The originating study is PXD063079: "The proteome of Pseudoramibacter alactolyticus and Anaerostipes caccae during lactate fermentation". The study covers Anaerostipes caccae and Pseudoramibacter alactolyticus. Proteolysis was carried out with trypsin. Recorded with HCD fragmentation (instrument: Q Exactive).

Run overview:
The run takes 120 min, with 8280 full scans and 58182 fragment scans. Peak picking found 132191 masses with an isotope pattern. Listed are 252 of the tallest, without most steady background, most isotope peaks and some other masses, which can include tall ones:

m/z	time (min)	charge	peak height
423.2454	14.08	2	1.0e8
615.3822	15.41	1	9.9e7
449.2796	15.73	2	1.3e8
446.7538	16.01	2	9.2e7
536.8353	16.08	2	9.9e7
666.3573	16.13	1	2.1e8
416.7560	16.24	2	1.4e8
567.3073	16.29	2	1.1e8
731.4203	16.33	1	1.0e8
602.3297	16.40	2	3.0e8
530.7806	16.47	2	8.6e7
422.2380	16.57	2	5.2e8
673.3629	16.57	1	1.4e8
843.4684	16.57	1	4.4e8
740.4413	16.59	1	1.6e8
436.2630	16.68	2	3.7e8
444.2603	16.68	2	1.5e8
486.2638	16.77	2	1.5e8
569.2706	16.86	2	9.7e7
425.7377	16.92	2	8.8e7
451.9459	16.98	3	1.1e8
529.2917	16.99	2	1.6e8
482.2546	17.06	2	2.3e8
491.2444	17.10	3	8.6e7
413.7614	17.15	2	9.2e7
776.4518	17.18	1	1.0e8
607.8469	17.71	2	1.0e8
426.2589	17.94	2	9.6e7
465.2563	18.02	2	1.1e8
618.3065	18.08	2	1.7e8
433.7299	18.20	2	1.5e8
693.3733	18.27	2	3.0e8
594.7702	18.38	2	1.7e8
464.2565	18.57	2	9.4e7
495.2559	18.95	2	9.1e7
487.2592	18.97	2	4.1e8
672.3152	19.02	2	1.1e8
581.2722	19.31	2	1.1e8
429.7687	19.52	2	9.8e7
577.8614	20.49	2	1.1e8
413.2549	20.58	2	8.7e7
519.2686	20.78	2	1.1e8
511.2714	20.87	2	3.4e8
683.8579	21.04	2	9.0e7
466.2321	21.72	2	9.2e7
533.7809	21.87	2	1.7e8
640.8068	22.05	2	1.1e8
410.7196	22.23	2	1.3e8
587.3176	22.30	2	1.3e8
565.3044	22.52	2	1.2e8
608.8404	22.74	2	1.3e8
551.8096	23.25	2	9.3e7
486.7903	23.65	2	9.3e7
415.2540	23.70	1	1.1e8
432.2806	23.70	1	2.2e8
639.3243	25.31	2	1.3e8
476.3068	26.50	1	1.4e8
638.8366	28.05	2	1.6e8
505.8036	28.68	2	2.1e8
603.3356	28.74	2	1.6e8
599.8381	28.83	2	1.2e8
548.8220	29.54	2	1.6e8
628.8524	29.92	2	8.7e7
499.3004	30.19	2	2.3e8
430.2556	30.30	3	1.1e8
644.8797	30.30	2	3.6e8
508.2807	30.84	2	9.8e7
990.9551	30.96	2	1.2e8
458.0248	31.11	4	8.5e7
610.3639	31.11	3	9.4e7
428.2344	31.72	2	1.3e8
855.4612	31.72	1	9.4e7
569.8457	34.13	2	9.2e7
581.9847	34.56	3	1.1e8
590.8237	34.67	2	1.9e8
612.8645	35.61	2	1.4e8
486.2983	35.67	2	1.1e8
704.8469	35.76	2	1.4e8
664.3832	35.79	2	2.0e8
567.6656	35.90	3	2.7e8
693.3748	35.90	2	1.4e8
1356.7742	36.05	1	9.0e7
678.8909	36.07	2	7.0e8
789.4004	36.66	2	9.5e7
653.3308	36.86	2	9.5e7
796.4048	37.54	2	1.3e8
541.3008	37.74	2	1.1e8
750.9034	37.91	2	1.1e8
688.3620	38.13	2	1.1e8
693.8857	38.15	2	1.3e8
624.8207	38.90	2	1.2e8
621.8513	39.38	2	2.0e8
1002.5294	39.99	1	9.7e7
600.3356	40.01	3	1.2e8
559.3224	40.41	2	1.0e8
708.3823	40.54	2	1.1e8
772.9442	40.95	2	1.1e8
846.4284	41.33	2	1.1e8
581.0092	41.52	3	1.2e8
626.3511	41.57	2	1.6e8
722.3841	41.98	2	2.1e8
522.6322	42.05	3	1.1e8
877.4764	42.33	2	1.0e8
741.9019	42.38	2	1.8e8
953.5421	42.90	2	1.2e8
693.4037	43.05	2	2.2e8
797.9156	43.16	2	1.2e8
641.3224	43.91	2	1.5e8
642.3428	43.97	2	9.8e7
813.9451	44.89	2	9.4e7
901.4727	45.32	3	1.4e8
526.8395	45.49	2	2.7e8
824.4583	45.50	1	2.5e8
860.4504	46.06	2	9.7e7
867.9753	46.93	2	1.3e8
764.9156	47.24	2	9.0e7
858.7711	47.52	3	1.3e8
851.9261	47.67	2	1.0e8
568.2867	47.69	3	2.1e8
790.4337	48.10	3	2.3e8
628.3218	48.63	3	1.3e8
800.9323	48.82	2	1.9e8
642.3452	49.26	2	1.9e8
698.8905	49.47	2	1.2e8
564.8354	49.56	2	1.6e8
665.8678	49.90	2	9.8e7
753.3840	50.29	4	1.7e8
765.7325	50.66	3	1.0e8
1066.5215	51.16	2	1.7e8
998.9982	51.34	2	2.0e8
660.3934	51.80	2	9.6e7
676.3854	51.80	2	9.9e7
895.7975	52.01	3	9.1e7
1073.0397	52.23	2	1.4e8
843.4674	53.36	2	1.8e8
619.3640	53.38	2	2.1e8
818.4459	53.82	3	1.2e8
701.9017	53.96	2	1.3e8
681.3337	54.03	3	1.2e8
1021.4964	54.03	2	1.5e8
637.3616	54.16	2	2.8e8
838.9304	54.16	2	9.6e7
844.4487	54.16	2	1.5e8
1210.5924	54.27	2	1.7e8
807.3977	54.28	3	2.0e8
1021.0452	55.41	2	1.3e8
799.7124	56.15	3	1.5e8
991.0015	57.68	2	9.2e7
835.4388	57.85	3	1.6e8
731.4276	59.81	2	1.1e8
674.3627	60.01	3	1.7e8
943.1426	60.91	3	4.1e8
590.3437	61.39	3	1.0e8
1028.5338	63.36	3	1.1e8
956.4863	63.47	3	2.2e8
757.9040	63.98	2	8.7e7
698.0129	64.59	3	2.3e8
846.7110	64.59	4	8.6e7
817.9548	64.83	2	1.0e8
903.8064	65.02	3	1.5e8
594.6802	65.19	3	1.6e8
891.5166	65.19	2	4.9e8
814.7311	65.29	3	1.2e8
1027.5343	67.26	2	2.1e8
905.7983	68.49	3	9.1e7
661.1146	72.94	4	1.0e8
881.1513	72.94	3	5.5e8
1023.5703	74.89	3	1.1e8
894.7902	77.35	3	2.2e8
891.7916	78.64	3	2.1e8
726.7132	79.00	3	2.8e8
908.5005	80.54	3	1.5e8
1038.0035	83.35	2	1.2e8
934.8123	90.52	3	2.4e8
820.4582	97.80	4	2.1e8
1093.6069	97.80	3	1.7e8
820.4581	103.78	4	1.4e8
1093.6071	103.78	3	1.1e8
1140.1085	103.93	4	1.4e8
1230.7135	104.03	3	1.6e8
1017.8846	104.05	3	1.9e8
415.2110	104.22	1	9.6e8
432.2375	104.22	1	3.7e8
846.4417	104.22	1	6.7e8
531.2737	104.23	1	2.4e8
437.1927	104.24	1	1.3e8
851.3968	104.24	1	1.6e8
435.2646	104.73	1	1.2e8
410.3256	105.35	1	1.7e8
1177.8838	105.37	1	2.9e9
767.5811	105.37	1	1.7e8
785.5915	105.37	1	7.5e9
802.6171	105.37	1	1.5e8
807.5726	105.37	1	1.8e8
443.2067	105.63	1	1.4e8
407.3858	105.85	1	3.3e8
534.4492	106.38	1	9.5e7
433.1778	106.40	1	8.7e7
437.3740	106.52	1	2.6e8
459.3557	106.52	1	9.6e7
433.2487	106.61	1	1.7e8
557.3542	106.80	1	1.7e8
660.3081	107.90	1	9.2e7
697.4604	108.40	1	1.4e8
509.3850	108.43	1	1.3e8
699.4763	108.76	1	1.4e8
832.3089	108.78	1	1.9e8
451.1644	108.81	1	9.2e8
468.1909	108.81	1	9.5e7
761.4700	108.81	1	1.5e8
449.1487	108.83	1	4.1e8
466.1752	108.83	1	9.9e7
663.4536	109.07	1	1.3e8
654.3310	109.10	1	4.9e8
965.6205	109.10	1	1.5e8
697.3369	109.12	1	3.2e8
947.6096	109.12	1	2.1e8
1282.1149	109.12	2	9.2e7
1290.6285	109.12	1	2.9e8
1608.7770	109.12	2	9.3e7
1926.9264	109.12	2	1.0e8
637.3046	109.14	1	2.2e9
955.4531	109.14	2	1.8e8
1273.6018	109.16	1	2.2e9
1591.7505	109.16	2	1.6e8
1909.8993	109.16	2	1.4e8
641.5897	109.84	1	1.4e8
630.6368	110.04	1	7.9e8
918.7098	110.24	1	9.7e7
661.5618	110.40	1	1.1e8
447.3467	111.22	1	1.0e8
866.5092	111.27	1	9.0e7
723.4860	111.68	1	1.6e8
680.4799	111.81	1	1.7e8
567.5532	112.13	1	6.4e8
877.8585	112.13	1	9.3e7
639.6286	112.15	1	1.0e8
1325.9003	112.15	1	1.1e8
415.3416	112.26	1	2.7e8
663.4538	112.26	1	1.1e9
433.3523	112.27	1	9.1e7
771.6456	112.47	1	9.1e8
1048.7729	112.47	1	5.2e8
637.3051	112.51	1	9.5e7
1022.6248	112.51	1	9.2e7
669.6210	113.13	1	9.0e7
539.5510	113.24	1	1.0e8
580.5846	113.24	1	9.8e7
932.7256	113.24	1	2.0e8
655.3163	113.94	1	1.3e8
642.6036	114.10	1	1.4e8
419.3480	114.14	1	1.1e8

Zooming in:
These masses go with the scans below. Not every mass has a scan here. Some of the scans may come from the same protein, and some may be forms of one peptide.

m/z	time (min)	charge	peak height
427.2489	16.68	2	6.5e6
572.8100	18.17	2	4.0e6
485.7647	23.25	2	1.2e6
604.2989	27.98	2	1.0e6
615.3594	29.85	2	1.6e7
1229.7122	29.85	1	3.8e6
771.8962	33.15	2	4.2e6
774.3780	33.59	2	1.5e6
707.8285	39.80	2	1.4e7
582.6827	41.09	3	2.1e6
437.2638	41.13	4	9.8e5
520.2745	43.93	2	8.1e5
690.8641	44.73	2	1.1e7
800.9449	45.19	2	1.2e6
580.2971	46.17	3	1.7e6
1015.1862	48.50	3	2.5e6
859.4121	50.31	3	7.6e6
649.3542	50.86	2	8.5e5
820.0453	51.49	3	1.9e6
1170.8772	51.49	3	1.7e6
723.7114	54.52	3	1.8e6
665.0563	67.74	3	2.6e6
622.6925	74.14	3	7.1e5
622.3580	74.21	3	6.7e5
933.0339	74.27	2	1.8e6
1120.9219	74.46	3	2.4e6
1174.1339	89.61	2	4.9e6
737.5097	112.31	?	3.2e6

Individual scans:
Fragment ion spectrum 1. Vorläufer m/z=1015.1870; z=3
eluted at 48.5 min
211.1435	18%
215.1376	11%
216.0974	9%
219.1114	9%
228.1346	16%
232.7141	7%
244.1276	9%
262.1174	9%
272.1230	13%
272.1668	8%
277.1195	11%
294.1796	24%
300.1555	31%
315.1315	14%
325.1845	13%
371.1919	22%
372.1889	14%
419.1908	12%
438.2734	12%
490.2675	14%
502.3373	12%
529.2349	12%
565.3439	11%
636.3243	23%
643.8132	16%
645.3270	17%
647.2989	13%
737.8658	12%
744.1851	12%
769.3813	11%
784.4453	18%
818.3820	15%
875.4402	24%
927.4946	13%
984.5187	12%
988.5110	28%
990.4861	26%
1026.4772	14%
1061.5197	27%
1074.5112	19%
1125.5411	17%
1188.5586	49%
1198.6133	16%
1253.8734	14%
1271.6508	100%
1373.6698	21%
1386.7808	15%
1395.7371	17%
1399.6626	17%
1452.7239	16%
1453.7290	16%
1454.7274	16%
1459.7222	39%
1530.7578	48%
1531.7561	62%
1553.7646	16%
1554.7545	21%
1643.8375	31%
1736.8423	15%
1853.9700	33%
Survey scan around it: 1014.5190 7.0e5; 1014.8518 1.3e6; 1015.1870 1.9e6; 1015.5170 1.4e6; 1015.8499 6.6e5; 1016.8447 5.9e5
Likeliest peptide: VAEAFEGEQLNPLIASTPLADEEDGKAVK via the M+2 peak
Chance of being right: 0.90
Close rivals: -
From: M18 family aminopeptidase (HMP0721_0845, E6MFT4)
Peak assignments:
- 211.1435: internal PL
- 219.1114: internal AF
- 228.1346: internal LN
- 272.1230: internal AEA
- 277.1195: internal FE
- 300.1555: b3
- 315.1315: internal GEQ
- 325.1845: internal LNP
- 371.1919: b4
- 372.1889: internal DGKA
- 419.1908: internal AEAF
- 438.2734: internal LNPL
- 502.3373: y5
- 636.3243: y12++
- 647.2989: b6
- 875.4402: y8
- 927.4946: y18++
- 984.5187: y19++
- 990.4861: y9
- 1061.5197: y10
- 1074.5112: b10
- 1188.5586: b11
- 1271.6508: y12
- 1459.7222: y14
- 1530.7578: y15
- 1531.7561: y15 isotope
- 1643.8375: y16
- 1853.9700: y18

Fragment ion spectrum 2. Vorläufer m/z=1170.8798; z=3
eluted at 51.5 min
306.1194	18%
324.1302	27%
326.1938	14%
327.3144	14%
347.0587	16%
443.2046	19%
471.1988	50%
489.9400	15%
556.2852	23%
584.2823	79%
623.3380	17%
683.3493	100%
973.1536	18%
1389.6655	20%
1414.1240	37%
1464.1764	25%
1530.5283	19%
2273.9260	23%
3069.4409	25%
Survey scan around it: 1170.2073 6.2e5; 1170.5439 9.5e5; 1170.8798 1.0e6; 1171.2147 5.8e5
Likeliest peptide: HADFIVPN[+0.9840]ITEAC[+57.0215]FMTGTDYRETTDEAYIK via the M+1 peak
Chance of being right: 0.35
Close rivals: HADFIVPNITEAC[+57.0215]FMTGTDYRETTDEAYIK via the M+2 peak - 0.25
A deamidated peptide is hard to tell from a heavier isotope of the unmodified one.
From: pyridoxal kinase (HMP0721_1748, E6MIB3), if the peptide is right
Peak assignments for the leading candidate:
- 306.1194: b3-H2O
- 324.1302: b3
- 443.2046: a4
- 471.1988: b4
- 556.2852: a5
- 584.2823: b5
- 623.3380: y5
- 683.3493: b6
- 1414.1240: y24++

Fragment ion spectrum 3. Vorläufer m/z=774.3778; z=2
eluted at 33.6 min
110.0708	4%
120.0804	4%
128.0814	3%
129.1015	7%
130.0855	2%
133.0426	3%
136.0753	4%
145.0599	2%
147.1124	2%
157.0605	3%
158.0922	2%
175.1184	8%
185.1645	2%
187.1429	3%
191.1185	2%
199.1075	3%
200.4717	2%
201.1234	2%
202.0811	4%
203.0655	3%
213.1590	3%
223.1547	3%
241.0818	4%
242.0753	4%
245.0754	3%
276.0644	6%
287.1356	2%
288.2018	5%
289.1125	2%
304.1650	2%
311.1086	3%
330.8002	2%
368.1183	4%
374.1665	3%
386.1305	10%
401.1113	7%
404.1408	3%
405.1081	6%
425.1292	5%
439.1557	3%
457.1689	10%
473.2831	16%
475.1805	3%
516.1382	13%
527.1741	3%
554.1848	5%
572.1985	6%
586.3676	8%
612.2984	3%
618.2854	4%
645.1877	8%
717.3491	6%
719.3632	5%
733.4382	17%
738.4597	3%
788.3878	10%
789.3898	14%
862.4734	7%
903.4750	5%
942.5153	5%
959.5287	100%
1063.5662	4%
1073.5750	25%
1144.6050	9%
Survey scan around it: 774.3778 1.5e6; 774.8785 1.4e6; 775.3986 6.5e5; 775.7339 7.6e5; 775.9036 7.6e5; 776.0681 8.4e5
Likeliest peptide: SGGSDANPEFLGQLR
Chance of being right: 0.99
Close rivals: -
From: M18 family aminopeptidase (HMP0721_0845, E6MFT4)
Peak assignments:
- 120.0804: imm(F)
- 145.0599: b2
- 158.0922: y1-NH3
- 175.1184: y1
- 202.0811: b3
- 203.0655: internal SD
- 288.2018: y2
- 289.1125: b4
- 386.1305: b5-H2O
- 404.1408: b5
- 457.1689: b6-H2O
- 473.2831: y4
- 475.1805: b6
- 572.1985: b7-NH3
- 586.3676: y5
- 733.4382: y6
- 862.4734: y7
- 942.5153: y8-NH3
- 959.5287: y8
- 1073.5750: y9
- 1144.6050: y10

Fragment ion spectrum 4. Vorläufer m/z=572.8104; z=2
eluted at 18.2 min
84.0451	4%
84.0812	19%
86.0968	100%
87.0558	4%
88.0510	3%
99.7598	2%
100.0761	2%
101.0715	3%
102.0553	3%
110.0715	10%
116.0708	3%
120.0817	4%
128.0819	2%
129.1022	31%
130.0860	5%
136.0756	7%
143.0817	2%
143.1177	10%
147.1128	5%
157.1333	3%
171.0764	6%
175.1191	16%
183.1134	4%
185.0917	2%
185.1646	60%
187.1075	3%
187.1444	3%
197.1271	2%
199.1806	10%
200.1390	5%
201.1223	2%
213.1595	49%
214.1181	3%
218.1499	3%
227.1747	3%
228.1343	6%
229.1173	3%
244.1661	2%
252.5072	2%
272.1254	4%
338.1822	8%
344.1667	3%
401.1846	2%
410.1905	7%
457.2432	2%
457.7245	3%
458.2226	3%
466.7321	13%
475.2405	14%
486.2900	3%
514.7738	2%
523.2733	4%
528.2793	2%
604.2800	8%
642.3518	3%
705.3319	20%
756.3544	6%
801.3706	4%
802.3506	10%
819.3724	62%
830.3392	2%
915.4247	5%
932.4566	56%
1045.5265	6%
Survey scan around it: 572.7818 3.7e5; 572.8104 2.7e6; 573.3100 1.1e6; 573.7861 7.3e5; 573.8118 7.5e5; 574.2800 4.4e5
Likeliest peptide: VLINTEHYR
Chance of being right: 0.99
Close rivals: -
From: RNA-binding protein KhpB (khpB, E6MIM2)
Peak assignments:
- 84.0451: imm(E-H2O)
- 86.0968: imm(L/I)
- 87.0558: imm(N)
- 102.0553: imm(E)
- 110.0715: imm(H)
- 136.0756: imm(Y)
- 175.1191: y1
- 185.1646: a2
- 199.1806: internal LI-CO
- 200.1390: internal IN-CO
- 213.1595: b2
- 227.1747: internal LI
- 228.1343: internal IN
- 338.1822: y2
- 344.1667: y5-H2O++
- 401.1846: y6-H2O++
- 410.1905: y6++
- 457.7245: y7-H2O++
- 458.2226: internal INTE
- 466.7321: y7++
- 475.2405: y3
- 523.2733: y8++
- 604.2800: y4
- 705.3319: y5
- 802.3506: y6-NH3
- 819.3724: y6
- 915.4247: y7-NH3
- 932.4566: y7

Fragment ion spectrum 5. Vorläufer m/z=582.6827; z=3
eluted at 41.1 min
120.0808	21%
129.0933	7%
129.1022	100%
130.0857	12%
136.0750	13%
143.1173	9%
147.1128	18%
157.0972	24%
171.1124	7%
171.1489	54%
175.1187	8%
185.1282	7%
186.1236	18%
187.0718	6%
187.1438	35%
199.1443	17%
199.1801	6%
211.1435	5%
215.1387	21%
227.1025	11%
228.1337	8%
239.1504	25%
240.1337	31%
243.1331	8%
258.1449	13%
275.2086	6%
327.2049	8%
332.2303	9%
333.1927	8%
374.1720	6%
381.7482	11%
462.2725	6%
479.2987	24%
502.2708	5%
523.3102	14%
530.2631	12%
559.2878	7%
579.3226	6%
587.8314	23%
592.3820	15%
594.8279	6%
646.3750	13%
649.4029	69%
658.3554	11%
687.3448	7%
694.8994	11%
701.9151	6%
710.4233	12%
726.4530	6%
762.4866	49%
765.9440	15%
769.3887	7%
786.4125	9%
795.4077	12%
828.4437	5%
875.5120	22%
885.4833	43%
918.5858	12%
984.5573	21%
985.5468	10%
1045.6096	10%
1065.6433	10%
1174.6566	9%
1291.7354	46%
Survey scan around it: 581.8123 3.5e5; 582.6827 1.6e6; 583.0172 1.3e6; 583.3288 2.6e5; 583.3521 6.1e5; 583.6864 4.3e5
Likeliest peptide: VVQKPEFGVLGIFGKK
Chance of being right: 0.99
Close rivals: -
From: RNA-binding protein KhpB (khpB, E6MIM2)
Peak assignments:
- 120.0808: imm(F)
- 129.1022: y1-H2O
- 130.0857: y1-NH3
- 143.1173: internal LG-CO
- 147.1128: y1
- 157.0972: internal GV
- 171.1124: internal LG
- 171.1489: a2
- 186.1236: internal GK
- 199.1443: b2
- 227.1025: internal PE
- 228.1337: internal VQ
- 275.2086: y2
- 327.2049: b3
- 332.2303: y3
- 333.1927: internal FGK
- 374.1720: internal PEF
- 381.7482: y7++
- 462.2725: y4-NH3
- 479.2987: y4
- 530.2631: internal PEFGV
- 592.3820: y5
- 646.3750: y12++
- 649.4029: y6
- 701.9151: y13-NH3++
- 710.4233: y13++
- 762.4866: y7
- 765.9440: y14-NH3++
- 885.4833: b8
- 918.5858: y9
- 984.5573: b9
- 1065.6433: y10
- 1291.7354: y12

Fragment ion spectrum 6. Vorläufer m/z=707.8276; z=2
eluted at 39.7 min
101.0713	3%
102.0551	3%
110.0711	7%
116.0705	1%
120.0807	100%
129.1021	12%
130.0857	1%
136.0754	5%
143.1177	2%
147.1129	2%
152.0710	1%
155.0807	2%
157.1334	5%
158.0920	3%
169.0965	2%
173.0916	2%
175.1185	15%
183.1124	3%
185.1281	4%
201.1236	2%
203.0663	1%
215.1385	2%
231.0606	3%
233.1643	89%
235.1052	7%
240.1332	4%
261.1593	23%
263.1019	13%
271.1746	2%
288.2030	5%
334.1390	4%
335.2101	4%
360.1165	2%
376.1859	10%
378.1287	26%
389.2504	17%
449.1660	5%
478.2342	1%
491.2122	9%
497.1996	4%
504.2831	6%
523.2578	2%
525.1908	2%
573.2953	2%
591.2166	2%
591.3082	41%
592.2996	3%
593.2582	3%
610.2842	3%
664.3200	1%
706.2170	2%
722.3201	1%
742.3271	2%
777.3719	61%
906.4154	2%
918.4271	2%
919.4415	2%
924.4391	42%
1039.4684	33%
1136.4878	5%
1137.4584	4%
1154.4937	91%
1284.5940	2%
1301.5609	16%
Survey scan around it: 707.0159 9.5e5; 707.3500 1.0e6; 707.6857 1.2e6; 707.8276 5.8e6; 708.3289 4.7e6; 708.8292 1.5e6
Likeliest peptide: LFDDFADSDTLR
Chance of being right: 0.99
Close rivals: -
From: pyridoxal kinase (HMP0721_1748, E6MIB3)
Peak assignments:
- 120.0807: imm(F)
- 158.0920: y1-NH3
- 175.1185: y1
- 203.0663: internal DS
- 215.1385: internal TL
- 231.0606: internal DD
- 233.1643: a2
- 235.1052: internal FD-CO
- 261.1593: b2
- 263.1019: internal FD
- 271.1746: y2-NH3
- 288.2030: y2
- 334.1390: internal DFA
- 376.1859: b3
- 378.1287: internal FDD
- 389.2504: y3
- 449.1660: internal DDFA
- 491.2122: b4
- 573.2953: y5-H2O
- 591.3082: y5
- 777.3719: y7
- 924.4391: y8
- 1039.4684: y9
- 1136.4878: y10-H2O
- 1137.4584: y10-NH3
- 1154.4937: y10
- 1301.5609: y11

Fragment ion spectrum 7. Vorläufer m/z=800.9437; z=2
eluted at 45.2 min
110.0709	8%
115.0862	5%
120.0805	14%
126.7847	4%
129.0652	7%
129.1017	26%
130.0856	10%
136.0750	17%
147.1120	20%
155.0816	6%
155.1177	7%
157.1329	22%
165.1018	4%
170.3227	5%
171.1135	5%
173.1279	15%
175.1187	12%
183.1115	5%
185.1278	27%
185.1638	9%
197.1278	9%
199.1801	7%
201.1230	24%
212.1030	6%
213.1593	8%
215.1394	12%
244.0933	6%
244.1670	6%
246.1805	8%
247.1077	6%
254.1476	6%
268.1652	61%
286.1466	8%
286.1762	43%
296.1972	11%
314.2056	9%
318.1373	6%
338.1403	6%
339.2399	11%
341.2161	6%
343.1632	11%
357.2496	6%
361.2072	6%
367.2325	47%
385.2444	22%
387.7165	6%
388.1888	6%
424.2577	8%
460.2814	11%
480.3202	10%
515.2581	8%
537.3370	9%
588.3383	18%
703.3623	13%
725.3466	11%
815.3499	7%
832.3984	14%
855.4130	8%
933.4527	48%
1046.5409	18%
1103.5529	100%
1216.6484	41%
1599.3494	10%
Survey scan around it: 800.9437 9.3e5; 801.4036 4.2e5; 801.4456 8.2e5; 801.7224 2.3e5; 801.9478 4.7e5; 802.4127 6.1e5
Likeliest peptide: ALTVLGLTEDQVDVK
Chance of being right: 0.99
Close rivals: -
From: RNA-binding protein KhpB (khpB, E6MIM2)
Peak assignments:
- 129.1017: y1-H2O
- 130.0856: y1-NH3
- 147.1120: y1
- 157.1329: a2
- 171.1135: internal LG
- 173.1279: internal TV-CO
- 183.1115: internal TV-H2O
- 185.1278: b2
- 185.1638: internal VL-CO
- 197.1278: internal LT-H2O
- 201.1230: internal TV
- 213.1593: internal VL
- 215.1394: internal LT
- 244.0933: internal DQ
- 246.1805: y2
- 268.1652: b3-H2O
- 286.1762: b3
- 296.1972: internal LTV-H2O
- 314.2056: internal LTV
- 343.1632: internal DQV
- 357.2496: a4
- 361.2072: y3
- 367.2325: b4-H2O
- 385.2444: b4
- 460.2814: y4
- 480.3202: b5-H2O
- 515.2581: y9-NH3++
- 537.3370: b6-H2O
- 588.3383: y5
- 703.3623: y6
- 832.3984: y7
- 933.4527: y8
- 1046.5409: y9
- 1103.5529: y10
- 1216.6484: y11

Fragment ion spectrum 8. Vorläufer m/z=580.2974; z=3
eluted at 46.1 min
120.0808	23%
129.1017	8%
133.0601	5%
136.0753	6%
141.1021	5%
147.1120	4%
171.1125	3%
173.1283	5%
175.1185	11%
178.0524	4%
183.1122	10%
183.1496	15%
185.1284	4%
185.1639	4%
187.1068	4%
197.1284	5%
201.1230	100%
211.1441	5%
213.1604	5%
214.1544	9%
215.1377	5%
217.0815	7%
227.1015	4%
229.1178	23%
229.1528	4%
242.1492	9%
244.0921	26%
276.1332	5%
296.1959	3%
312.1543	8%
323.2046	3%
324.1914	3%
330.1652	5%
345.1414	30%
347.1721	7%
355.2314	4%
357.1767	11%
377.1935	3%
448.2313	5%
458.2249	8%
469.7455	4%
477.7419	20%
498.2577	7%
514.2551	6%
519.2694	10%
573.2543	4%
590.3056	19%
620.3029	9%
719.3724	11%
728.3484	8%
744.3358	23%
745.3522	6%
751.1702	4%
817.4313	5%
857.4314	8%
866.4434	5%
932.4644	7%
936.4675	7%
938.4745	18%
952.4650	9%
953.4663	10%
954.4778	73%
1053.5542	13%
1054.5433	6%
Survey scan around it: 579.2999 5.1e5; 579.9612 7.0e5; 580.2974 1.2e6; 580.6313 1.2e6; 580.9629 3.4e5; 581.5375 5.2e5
Likeliest peptide: DLTDQIVPITEHW[+15.9949]R
Chance of being right: 0.70
Close rivals: -
From: pyridoxal kinase (HMP0721_1748, E6MIB3), if the peptide is right
Peak assignments:
- 175.1185: y1
- 183.1496: internal PI-CO
- 185.1639: internal IV-CO
- 197.1284: internal VP
- 201.1230: a2
- 211.1441: internal PI
- 213.1604: internal IV
- 214.1544: internal QI-CO
- 215.1377: internal LT
- 217.0815: internal TD
- 229.1178: b2
- 242.1492: internal QI
- 244.0921: internal DQ
- 312.1543: b3-H2O
- 330.1652: b3
- 345.1414: internal TDQ
- 357.1767: internal DQI
- 377.1935: y2
- 458.2249: internal LTDQ
- 477.7419: y7++
- 514.2551: y3
- 573.2543: b5
- 744.3358: y5
- 857.4314: y6
- 936.4675: y7-H2O
- 954.4778: y7
- 1053.5542: y8

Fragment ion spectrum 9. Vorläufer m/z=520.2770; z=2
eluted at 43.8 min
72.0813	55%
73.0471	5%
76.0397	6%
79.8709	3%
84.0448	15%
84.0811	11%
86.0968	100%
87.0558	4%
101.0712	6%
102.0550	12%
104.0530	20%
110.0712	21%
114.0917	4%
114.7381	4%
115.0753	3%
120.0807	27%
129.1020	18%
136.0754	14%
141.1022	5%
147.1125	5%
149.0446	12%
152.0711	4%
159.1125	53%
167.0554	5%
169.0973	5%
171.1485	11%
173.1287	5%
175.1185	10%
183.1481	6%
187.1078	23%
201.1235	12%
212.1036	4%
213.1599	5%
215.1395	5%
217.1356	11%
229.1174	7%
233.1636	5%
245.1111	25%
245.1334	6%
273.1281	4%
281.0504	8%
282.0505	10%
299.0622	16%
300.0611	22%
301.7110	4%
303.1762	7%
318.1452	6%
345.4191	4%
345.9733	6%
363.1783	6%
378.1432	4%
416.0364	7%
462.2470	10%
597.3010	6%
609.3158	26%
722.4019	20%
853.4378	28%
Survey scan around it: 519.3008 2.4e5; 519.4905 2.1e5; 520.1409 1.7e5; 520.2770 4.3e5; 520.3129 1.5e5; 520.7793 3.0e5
Likeliest peptide: SVMLFVMGR
Chance of being right: 0.90
Close rivals: -
From: M18 family aminopeptidase (HMP0721_0845, E6MFT4)
Peak assignments:
- 72.0813: imm(V)
- 86.0968: imm(L/I)
- 104.0530: imm(M)
- 120.0807: imm(F)
- 159.1125: a2
- 169.0973: b2-H2O
- 175.1185: y1
- 187.1078: b2
- 318.1452: b3
- 363.1783: y3
- 462.2470: y4
- 609.3158: y5
- 722.4019: y6
- 853.4378: y7

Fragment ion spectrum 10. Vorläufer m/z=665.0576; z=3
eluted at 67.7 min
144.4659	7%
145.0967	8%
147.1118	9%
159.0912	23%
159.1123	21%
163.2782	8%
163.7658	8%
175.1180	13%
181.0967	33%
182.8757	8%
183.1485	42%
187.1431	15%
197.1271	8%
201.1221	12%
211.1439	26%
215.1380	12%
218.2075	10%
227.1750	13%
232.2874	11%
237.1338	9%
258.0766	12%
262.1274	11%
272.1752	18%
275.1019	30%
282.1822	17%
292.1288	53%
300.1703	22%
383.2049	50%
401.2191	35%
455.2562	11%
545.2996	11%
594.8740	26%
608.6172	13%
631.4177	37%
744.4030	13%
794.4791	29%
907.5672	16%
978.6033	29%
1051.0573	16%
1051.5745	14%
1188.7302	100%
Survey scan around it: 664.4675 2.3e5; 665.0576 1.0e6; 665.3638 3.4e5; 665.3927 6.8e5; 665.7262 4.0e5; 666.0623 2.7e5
Likeliest peptide: YQWLTIPLALYGTVVKK
Chance of being right: 0.90
Close rivals: -
From: M18 family aminopeptidase (HMP0721_0845, E6MFT4)
Peak assignments:
- 147.1118: y1
- 159.0912: imm(W)
- 183.1485: internal IP-CO
- 187.1431: internal LT-CO
- 197.1271: internal LT-H2O
- 201.1221: internal TV
- 211.1439: internal IP
- 215.1380: internal LT
- 272.1752: internal WL-CO
- 275.1019: b2-NH3
- 282.1822: internal PLA
- 292.1288: b2
- 300.1703: internal WL
- 401.2191: internal WLT
- 594.8740: y11++
- 631.4177: y6
- 794.4791: y7
- 907.5672: y8
- 978.6033: y9
- 1188.7302: y11

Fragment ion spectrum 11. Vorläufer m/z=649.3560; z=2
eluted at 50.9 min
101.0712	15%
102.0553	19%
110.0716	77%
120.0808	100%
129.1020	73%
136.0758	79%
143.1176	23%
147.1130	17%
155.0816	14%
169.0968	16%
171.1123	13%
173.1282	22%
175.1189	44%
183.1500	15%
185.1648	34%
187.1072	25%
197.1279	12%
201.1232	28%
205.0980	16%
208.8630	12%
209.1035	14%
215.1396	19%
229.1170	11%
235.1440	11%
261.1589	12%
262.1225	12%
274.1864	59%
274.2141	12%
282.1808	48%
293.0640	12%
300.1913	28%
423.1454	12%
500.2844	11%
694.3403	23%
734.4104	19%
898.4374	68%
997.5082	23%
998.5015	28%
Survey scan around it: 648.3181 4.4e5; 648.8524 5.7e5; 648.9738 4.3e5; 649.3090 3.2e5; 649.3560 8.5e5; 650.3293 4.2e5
Likeliest peptide: unassigned

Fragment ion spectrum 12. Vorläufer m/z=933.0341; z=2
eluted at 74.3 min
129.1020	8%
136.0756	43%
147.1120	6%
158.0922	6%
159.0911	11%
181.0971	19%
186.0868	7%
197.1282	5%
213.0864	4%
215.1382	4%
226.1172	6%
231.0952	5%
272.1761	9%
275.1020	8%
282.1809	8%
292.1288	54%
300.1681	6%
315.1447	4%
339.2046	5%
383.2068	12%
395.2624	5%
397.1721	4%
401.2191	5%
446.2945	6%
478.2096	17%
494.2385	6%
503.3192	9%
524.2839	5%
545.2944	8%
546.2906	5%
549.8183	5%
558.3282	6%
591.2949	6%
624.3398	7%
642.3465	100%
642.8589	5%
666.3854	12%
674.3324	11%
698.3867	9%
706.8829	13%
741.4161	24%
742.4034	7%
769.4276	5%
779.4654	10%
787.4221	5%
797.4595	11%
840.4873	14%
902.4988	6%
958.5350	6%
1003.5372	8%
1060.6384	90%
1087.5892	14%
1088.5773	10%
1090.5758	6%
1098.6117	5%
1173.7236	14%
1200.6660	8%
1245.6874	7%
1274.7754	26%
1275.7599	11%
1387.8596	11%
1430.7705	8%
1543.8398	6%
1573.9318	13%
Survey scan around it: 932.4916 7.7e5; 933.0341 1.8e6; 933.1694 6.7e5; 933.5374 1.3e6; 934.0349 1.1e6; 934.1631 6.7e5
Compared with scan 10, this peptide measures about 128.10 Da lighter. Shared peaks include scan 10's b2 and y1. Shifted by that mass: scan 10's y6 to 503.3192 (y5 here), y7 to 666.3854 (y6 here), y8 to 779.4654 (y7 here), y11 to 1060.6384 (y10 here).
Likeliest peptide: YQWLTIPLALYGTVVK
Chance of being right: 0.99
Close rivals: -
From: M18 family aminopeptidase (HMP0721_0845, E6MFT4)
Peak assignments:
- 129.1020: y1-H2O
- 136.0756: imm(Y)
- 147.1120: y1
- 159.0911: imm(W)
- 197.1282: internal LT-H2O
- 215.1382: internal LT
- 272.1761: internal WL-CO
- 275.1020: b2-NH3
- 282.1809: internal PLA
- 292.1288: b2
- 300.1681: internal WL
- 315.1447: internal QW
- 383.2068: internal WLT-H2O
- 395.2624: internal IPLA
- 401.2191: internal WLT
- 446.2945: y4
- 478.2096: b3
- 503.3192: y5
- 558.3282: internal PLALY
- 591.2949: b4
- 666.3854: y6
- 674.3324: b5-H2O
- 779.4654: y7
- 787.4221: b6-H2O
- 1060.6384: y10
- 1173.7236: y11
- 1274.7754: y12
- 1387.8596: y13
- 1573.9318: y14

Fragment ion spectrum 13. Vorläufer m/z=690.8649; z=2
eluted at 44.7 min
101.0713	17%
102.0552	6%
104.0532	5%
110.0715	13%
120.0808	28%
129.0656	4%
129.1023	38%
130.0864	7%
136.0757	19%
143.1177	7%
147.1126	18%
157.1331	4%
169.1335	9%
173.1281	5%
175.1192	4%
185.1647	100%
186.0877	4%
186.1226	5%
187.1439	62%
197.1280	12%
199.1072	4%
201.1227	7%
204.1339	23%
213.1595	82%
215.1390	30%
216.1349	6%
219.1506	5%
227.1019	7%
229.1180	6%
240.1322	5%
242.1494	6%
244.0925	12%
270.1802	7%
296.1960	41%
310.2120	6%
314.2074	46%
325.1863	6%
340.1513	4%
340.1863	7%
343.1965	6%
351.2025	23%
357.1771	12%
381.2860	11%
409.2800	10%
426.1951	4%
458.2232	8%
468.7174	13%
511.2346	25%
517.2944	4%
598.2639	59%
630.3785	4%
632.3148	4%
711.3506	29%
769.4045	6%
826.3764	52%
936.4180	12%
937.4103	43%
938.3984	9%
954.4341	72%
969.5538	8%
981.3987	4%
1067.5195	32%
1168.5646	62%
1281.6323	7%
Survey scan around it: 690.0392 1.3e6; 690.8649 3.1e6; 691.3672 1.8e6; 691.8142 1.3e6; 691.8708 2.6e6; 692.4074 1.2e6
Likeliest peptide: VLTIQDISC[+57.0215]FGK
Chance of being right: 0.99
Close rivals: -
From: pyridoxal kinase (HMP0721_1748, E6MIB3)
Peak assignments:
- 101.0713: imm(Q)
- 120.0808: imm(F)
- 129.1023: y1-H2O
- 130.0864: y1-NH3
- 147.1126: y1
- 173.1281: internal IS-CO
- 185.1647: a2
- 186.1226: y2-H2O
- 187.1439: internal LT-CO
- 197.1280: internal LT-H2O
- 201.1227: internal IS
- 204.1339: y2
- 213.1595: b2
- 215.1390: internal LT
- 229.1180: internal DI
- 242.1494: internal IQ
- 244.0925: internal QD
- 296.1960: b3-H2O
- 314.2074: b3
- 325.1863: internal TIQ-H2O
- 343.1965: internal TIQ
- 351.2025: y3
- 357.1771: internal IQD
- 409.2800: b4-H2O
- 458.2232: internal TIQD
- 468.7174: y8-H2O++
- 511.2346: y4
- 598.2639: y5
- 711.3506: y6
- 826.3764: y7
- 936.4180: y8-H2O
- 937.4103: y8-NH3
- 954.4341: y8
- 1067.5195: y9
- 1168.5646: y10

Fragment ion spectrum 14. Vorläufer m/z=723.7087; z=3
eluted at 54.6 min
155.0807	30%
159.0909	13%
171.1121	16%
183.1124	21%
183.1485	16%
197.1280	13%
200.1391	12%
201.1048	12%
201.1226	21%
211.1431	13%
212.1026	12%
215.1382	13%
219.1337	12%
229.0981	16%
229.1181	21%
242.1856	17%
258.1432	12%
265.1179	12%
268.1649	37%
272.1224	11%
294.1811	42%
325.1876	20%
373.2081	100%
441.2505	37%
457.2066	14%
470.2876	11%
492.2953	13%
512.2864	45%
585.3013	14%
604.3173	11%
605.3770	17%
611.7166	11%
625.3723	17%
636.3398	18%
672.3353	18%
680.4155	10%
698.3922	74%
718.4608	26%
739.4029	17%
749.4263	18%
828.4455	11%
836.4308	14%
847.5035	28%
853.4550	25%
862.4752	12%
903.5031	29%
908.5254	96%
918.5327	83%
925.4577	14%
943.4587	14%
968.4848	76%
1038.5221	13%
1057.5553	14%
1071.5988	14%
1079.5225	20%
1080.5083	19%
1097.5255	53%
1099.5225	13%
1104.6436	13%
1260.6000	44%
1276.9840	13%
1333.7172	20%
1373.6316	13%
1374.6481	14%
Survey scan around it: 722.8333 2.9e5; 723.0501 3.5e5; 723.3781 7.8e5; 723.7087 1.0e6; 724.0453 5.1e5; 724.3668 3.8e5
Likeliest peptide: LDLKPMPLYEDNNLAFFK via the M+1 peak
Chance of being right: 0.99
Close rivals: -
From: M18 family aminopeptidase (HMP0721_0845, E6MFT4)
Peak assignments:
- 183.1485: internal PL-CO
- 201.1048: internal PM-CO
- 201.1226: a2
- 211.1431: internal PL
- 229.0981: internal PM
- 229.1181: b2
- 242.1856: internal LK
- 294.1811: y2
- 441.2505: y3
- 457.2066: internal DNNL
- 512.2864: y4
- 625.3723: y5
- 698.3922: b6
- 836.4308: y7-NH3
- 853.4550: y7
- 908.5254: b8
- 968.4848: y8
- 1071.5988: b9
- 1079.5225: y9-H2O
- 1080.5083: y9-NH3
- 1097.5255: y9
- 1260.6000: y10

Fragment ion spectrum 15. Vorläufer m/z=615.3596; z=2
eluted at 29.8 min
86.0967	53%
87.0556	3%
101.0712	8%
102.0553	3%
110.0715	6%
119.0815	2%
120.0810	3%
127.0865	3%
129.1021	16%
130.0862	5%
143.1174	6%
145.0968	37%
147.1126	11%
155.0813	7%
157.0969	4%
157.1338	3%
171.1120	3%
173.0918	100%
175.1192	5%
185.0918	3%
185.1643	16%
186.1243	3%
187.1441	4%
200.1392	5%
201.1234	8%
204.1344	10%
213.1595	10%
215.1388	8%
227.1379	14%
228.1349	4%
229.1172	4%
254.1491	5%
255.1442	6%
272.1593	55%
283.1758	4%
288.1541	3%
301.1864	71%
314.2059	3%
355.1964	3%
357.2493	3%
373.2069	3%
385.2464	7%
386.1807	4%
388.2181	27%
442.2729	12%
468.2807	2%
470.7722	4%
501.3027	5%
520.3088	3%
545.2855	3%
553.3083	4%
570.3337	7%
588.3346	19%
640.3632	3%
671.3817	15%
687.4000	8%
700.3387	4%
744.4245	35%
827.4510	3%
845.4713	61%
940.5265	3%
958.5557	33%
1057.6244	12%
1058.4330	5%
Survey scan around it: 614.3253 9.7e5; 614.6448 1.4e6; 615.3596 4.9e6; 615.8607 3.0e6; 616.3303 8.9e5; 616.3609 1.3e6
Likeliest peptide: TAVLTGVSLSPGK
Chance of being right: 0.99
Close rivals: -
From: pyridoxal kinase (HMP0721_1748, E6MIB3)
Peak assignments:
- 86.0967: imm(L/I)
- 129.1021: y1-H2O
- 130.0862: y1-NH3
- 143.1174: internal AV-CO
- 145.0968: a2
- 147.1126: y1
- 155.0813: b2-H2O
- 157.0969: internal GV
- 171.1120: internal AV
- 173.0918: b2
- 185.0918: internal SP
- 185.1643: internal VL-CO
- 186.1243: y2-H2O
- 187.1441: internal LT-CO
- 201.1234: internal SL
- 204.1344: y2
- 213.1595: internal VL
- 215.1388: internal LT
- 254.1491: b3-H2O
- 272.1593: b3
- 283.1758: y3-H2O
- 288.1541: internal SLS
- 301.1864: y3
- 314.2059: internal VLT
- 355.1964: internal LSPG
- 357.2493: a4
- 385.2464: b4
- 388.2181: y4
- 468.2807: b5-H2O
- 470.7722: y10-H2O++
- 501.3027: y5
- 520.3088: y11-H2O++
- 588.3346: y6
- 687.4000: y7
- 744.4245: y8
- 845.4713: y9
- 958.5557: y10
- 1057.6244: y11

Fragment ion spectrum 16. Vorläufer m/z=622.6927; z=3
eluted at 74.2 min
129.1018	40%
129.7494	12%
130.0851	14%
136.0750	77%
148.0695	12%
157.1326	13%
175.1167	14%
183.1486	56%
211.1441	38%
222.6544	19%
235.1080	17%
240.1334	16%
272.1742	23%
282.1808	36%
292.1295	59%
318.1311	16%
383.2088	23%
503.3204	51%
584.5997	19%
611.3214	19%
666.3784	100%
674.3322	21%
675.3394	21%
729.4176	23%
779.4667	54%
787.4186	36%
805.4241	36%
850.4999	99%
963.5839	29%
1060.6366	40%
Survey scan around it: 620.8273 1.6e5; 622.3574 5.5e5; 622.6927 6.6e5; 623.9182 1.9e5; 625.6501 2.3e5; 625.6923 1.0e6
Likeliest peptide: YQWLTIPLALYGTVVK via the M+1 peak
Chance of being right: 0.90
Close rivals: -
From: M18 family aminopeptidase (HMP0721_0845, E6MFT4)
Peak assignments:
- 129.1018: y1-H2O
- 130.0851: y1-NH3
- 136.0750: imm(Y)
- 183.1486: internal IP-CO
- 211.1441: internal IP
- 282.1808: internal PLA
- 292.1295: b2
- 503.3204: y5
- 666.3784: y6
- 674.3322: b5-H2O
- 675.3394: b5-H2O isotope
- 779.4667: y7
- 787.4186: b6-H2O
- 805.4241: b6
- 850.4999: y8
- 963.5839: y9
- 1060.6366: y10

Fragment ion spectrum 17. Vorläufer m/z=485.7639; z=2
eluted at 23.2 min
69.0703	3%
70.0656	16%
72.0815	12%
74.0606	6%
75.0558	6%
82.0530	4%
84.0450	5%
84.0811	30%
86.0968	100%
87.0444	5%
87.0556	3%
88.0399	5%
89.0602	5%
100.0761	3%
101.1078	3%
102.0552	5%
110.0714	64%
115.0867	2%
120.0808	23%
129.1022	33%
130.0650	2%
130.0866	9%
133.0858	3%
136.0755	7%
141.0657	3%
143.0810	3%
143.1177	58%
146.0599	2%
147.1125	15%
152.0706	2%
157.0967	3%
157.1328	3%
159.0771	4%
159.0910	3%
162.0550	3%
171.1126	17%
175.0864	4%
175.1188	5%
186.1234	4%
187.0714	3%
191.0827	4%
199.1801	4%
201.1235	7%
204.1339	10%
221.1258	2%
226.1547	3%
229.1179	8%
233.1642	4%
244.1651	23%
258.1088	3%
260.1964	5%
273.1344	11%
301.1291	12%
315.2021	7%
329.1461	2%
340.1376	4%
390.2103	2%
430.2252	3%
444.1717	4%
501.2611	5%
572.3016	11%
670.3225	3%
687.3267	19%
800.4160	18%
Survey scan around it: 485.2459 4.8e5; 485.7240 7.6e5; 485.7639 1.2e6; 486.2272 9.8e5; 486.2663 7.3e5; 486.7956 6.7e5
Likeliest peptide: GILDAADAPK
Chance of being right: 0.99
Close rivals: -
From: M18 family aminopeptidase (HMP0721_0845, E6MFT4)
Peak assignments:
- 70.0656: imm(P)
- 84.0811: imm(K-NH3)
- 86.0968: imm(L/I)
- 88.0399: imm(D)
- 101.1078: imm(K)
- 115.0867: internal AA-CO
- 129.1022: y1-H2O
- 130.0866: y1-NH3
- 143.0810: internal AA
- 143.1177: a2
- 147.1125: y1
- 159.0771: internal DA-CO
- 171.1126: b2
- 187.0714: internal DA
- 201.1235: internal LD-CO
- 226.1547: y2-H2O
- 229.1179: internal LD
- 244.1651: y2
- 258.1088: internal DAA
- 315.2021: y3
- 329.1461: internal AADA
- 430.2252: y4
- 501.2611: y5
- 572.3016: y6
- 687.3267: y7
- 800.4160: y8

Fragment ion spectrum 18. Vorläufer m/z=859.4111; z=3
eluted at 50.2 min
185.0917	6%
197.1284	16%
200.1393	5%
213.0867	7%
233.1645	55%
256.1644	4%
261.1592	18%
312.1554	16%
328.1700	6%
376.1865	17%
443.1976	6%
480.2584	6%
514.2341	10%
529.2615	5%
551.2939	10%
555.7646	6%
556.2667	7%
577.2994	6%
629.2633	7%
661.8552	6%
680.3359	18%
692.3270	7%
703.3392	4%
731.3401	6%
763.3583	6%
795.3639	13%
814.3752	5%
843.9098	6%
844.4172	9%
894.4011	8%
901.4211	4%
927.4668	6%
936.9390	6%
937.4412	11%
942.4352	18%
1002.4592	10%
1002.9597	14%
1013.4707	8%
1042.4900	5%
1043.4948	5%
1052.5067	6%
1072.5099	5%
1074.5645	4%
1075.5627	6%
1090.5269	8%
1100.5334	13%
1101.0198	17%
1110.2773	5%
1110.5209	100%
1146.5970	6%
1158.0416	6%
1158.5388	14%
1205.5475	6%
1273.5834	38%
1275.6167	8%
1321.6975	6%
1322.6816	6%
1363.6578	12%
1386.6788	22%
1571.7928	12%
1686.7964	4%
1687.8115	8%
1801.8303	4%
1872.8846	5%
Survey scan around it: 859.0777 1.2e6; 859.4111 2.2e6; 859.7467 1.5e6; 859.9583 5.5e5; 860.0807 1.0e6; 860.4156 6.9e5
Likeliest peptide: FIDPVMADN[+0.9840]GKLYPAFDEAYAAR via the M+1 peak
Chance of being right: 0.90
Close rivals: -
From: pyridoxal kinase (HMP0721_1748, E6MIB3)
Peak assignments:
- 185.0917: internal DP-CO
- 197.1284: internal PV
- 213.0867: internal DP
- 233.1645: a2
- 261.1592: b2
- 312.1554: internal DPV
- 328.1700: internal PVM
- 376.1865: b3
- 443.1976: internal DPVM
- 480.2584: y4
- 514.2341: internal PVMAD
- 551.2939: y5
- 555.7646: y10++
- 556.2667: y10++ isotope
- 629.2633: internal PVMADN[+0.9840]
- 680.3359: y6
- 703.3392: b6
- 795.3639: y7
- 843.9098: y15++
- 844.4172: y15++ isotope
- 901.4211: y16++
- 936.9390: y17++
- 937.4412: y17++ isotope
- 942.4352: y8
- 1002.4592: y18++
- 1002.9597: y18++ isotope
- 1013.4707: y9
- 1043.4948: y19-NH3++
- 1100.5334: y20++
- 1110.5209: y10
- 1158.0416: y21++
- 1158.5388: y21++ isotope
- 1273.5834: y11
- 1386.6788: y12
- 1571.7928: y14
- 1686.7964: y15
- 1687.8115: y15 isotope
- 1801.8303: y16
- 1872.8846: y17

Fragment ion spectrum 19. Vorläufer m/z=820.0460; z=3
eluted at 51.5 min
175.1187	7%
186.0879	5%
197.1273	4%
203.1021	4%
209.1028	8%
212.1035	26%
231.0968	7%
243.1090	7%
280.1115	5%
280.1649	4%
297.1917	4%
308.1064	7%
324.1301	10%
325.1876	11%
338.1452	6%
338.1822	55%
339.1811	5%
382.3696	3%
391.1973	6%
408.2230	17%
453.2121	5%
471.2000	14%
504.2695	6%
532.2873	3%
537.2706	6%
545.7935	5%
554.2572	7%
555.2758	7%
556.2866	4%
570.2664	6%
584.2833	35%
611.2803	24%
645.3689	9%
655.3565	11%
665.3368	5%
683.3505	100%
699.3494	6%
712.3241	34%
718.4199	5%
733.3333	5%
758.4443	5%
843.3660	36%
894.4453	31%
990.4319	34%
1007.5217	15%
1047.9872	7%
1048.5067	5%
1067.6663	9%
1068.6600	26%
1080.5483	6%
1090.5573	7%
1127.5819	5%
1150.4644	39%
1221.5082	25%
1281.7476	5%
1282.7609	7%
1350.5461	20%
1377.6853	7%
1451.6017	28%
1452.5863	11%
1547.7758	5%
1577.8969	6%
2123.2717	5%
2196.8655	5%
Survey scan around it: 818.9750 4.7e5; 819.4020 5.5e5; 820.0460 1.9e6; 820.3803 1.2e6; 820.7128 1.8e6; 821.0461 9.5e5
Likeliest peptide: HADFIVPNITEAC[+57.0215]FMTGTDYR
Chance of being right: 0.99
Close rivals: -
From: pyridoxal kinase (HMP0721_1748, E6MIB3)
Peak assignments:
- 175.1187: y1
- 197.1273: internal VP
- 203.1021: internal TE-CO
- 209.1028: b2
- 212.1035: internal PN
- 231.0968: internal TE
- 280.1115: internal C[+57.0215]F-CO
- 308.1064: internal C[+57.0215]F
- 324.1301: b3
- 325.1876: internal PNI
- 338.1822: y2
- 453.2121: y3
- 471.2000: b4
- 504.2695: b9++
- 554.2572: y4
- 555.2758: internal PNITE
- 556.2866: a5
- 584.2833: b5
- 611.2803: y5
- 655.3565: a6
- 665.3368: b6-H2O
- 683.3505: b6
- 712.3241: y6
- 843.3660: y7
- 894.4453: b8
- 990.4319: y8
- 1007.5217: b9
- 1150.4644: y9
- 1221.5082: y10
- 1350.5461: y11
- 1451.6017: y12

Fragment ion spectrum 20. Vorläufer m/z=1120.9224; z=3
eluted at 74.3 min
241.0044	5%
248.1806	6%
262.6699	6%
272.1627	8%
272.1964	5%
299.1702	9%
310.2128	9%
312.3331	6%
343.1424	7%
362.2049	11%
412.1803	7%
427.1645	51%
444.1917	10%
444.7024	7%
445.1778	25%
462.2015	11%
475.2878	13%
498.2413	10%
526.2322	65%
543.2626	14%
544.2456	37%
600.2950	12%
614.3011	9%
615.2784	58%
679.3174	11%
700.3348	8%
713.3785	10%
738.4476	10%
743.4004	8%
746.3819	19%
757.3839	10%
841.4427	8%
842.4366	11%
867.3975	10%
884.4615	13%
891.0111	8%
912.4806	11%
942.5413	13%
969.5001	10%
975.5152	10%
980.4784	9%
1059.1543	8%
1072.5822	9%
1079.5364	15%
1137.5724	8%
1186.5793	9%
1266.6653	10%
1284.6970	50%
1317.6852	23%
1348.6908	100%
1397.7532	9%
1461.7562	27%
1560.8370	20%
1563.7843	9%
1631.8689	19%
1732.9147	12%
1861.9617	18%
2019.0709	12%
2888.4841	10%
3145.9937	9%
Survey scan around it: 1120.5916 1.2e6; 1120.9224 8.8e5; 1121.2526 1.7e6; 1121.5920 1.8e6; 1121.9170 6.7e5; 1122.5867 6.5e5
Likeliest peptide: C[+57.0215]SLTVALPVISAMGVETAVIPTAVLSTHTM[+15.9949]FK
Chance of being right: 0.90
Close rivals: -
From: pyridoxal kinase (HMP0721_1748, E6MIB3)
Peak assignments:
- 343.1424: b3-H2O
- 444.1917: b4-H2O
- 462.2015: b4
- 543.2626: b5-H2O
- 614.3011: b6-H2O
- 679.3174: y5
- 842.4366: b8
- 867.3975: y7
- 980.4784: y8
- 1079.5364: y9
- 1348.6908: y12
- 1461.7562: y13
- 1560.8370: y14
- 1631.8689: y15
- 1732.9147: y16
- 1861.9617: y17

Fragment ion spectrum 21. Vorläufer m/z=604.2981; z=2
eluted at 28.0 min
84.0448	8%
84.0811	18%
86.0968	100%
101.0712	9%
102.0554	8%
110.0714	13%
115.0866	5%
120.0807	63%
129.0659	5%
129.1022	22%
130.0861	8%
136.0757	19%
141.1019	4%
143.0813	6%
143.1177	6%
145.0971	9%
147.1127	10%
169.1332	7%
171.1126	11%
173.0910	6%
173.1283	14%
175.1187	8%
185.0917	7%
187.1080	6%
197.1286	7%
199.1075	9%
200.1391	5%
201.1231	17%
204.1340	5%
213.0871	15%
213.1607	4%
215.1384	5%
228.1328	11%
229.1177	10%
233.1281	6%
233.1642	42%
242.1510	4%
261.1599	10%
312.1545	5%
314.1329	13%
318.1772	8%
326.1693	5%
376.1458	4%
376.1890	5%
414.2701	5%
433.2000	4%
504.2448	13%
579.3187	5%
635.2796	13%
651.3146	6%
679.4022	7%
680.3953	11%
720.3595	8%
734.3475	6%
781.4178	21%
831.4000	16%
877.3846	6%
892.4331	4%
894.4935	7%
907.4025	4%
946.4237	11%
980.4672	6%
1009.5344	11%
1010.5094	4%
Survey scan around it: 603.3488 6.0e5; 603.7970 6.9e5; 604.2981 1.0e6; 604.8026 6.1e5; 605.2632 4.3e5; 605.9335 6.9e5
Likeliest peptide: FIDPVMADNGK via the M+1 peak
Chance of being right: 0.99
Close rivals: -
From: pyridoxal kinase (HMP0721_1748, E6MIB3)
Peak assignments:
- 84.0811: imm(K-NH3)
- 86.0968: imm(L/I)
- 120.0807: imm(F)
- 129.1022: y1-H2O
- 130.0861: y1-NH3
- 147.1127: y1
- 169.1332: internal PV-CO
- 185.0917: internal DP-CO
- 187.1080: y2-NH3
- 197.1286: internal PV
- 201.1231: internal ID-CO
- 204.1340: y2
- 213.0871: internal DP
- 229.1177: internal ID
- 233.1642: a2
- 261.1599: b2
- 312.1545: internal DPV
- 318.1772: y3
- 326.1693: internal IDP
- 376.1890: b3
- 433.2000: y4
- 504.2448: y5
- 635.2796: y6
- 734.3475: y7
- 831.4000: y8
- 946.4237: y9

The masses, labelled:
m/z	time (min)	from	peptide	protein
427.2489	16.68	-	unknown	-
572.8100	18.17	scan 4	VLINTEHYR	khpB
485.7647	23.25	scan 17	GILDAADAPK	M18 family aminopeptidase (E6MFT4)
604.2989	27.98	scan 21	FIDPVMADNGK via the M+1 peak	pyridoxal kinase (E6MIB3)
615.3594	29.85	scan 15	TAVLTGVSLSPGK	pyridoxal kinase (E6MIB3)
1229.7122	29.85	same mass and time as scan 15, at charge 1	TAVLTGVSLSPGK	pyridoxal kinase (E6MIB3)
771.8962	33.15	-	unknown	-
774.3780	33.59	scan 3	SGGSDANPEFLGQLR	M18 family aminopeptidase (E6MFT4)
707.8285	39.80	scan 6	LFDDFADSDTLR	pyridoxal kinase (E6MIB3)
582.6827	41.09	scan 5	VVQKPEFGVLGIFGKK	khpB
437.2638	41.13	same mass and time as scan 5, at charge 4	VVQKPEFGVLGIFGKK	khpB
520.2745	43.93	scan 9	SVMLFVMGR	M18 family aminopeptidase (E6MFT4)
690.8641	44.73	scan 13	VLTIQDISC[+57.0215]FGK	pyridoxal kinase (E6MIB3)
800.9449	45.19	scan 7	ALTVLGLTEDQVDVK	khpB
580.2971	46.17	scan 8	DLTDQIVPITEHW[+15.9949]R (uncertain)	pyridoxal kinase (E6MIB3), if the peptide is right
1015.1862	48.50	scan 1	VAEAFEGEQLNPLIASTPLADEEDGKAVK via the M+2 peak	M18 family aminopeptidase (E6MFT4)
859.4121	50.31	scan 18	FIDPVMADN[+0.9840]GKLYPAFDEAYAAR via the M+1 peak	pyridoxal kinase (E6MIB3)
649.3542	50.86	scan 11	unknown	-
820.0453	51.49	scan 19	HADFIVPNITEAC[+57.0215]FMTGTDYR	pyridoxal kinase (E6MIB3)
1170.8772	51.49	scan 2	HADFIVPN[+0.9840]ITEAC[+57.0215]FMTGTDYRETTDEAYIK via the M+1 peak (only a guess)	pyridoxal kinase (E6MIB3), if the peptide is right
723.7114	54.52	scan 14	LDLKPMPLYEDNNLAFFK via the M+1 peak	M18 family aminopeptidase (E6MFT4)
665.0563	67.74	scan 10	YQWLTIPLALYGTVVKK	M18 family aminopeptidase (E6MFT4)
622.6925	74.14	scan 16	YQWLTIPLALYGTVVK via the M+1 peak	M18 family aminopeptidase (E6MFT4)
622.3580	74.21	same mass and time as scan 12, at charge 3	YQWLTIPLALYGTVVK	M18 family aminopeptidase (E6MFT4)
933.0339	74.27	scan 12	YQWLTIPLALYGTVVK	M18 family aminopeptidase (E6MFT4)
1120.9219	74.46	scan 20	C[+57.0215]SLTVALPVISAMGVETAVIPTAVLSTHTM[+15.9949]FK	pyridoxal kinase (E6MIB3)
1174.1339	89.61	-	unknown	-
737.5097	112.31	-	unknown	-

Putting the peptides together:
- Scans 1, 3, 9, 10, 12, 14, 16 and 17: 7 peptides of M18 family aminopeptidase (HMP0721_0845, E6MFT4). These scans cover residues 90-98, 117-134, 144-160, 196-224, 282-291 and 387-401 of its 476 residues.
- Scans 4, 5 and 7: 3 peptides of RNA-binding protein KhpB (khpB, E6MIM2). These scans cover residues 21-51 and 181-189 of its 262 residues.
- Scans 6, 13, 15, 18, 19, 20 and 21: 7 peptides of pyridoxal kinase (HMP0721_1748, E6MIB3). These scans cover residues 4-47, 92-126, 133-153 and 175-187 of its 279 residues. Scans 2 and 8 may belong here too.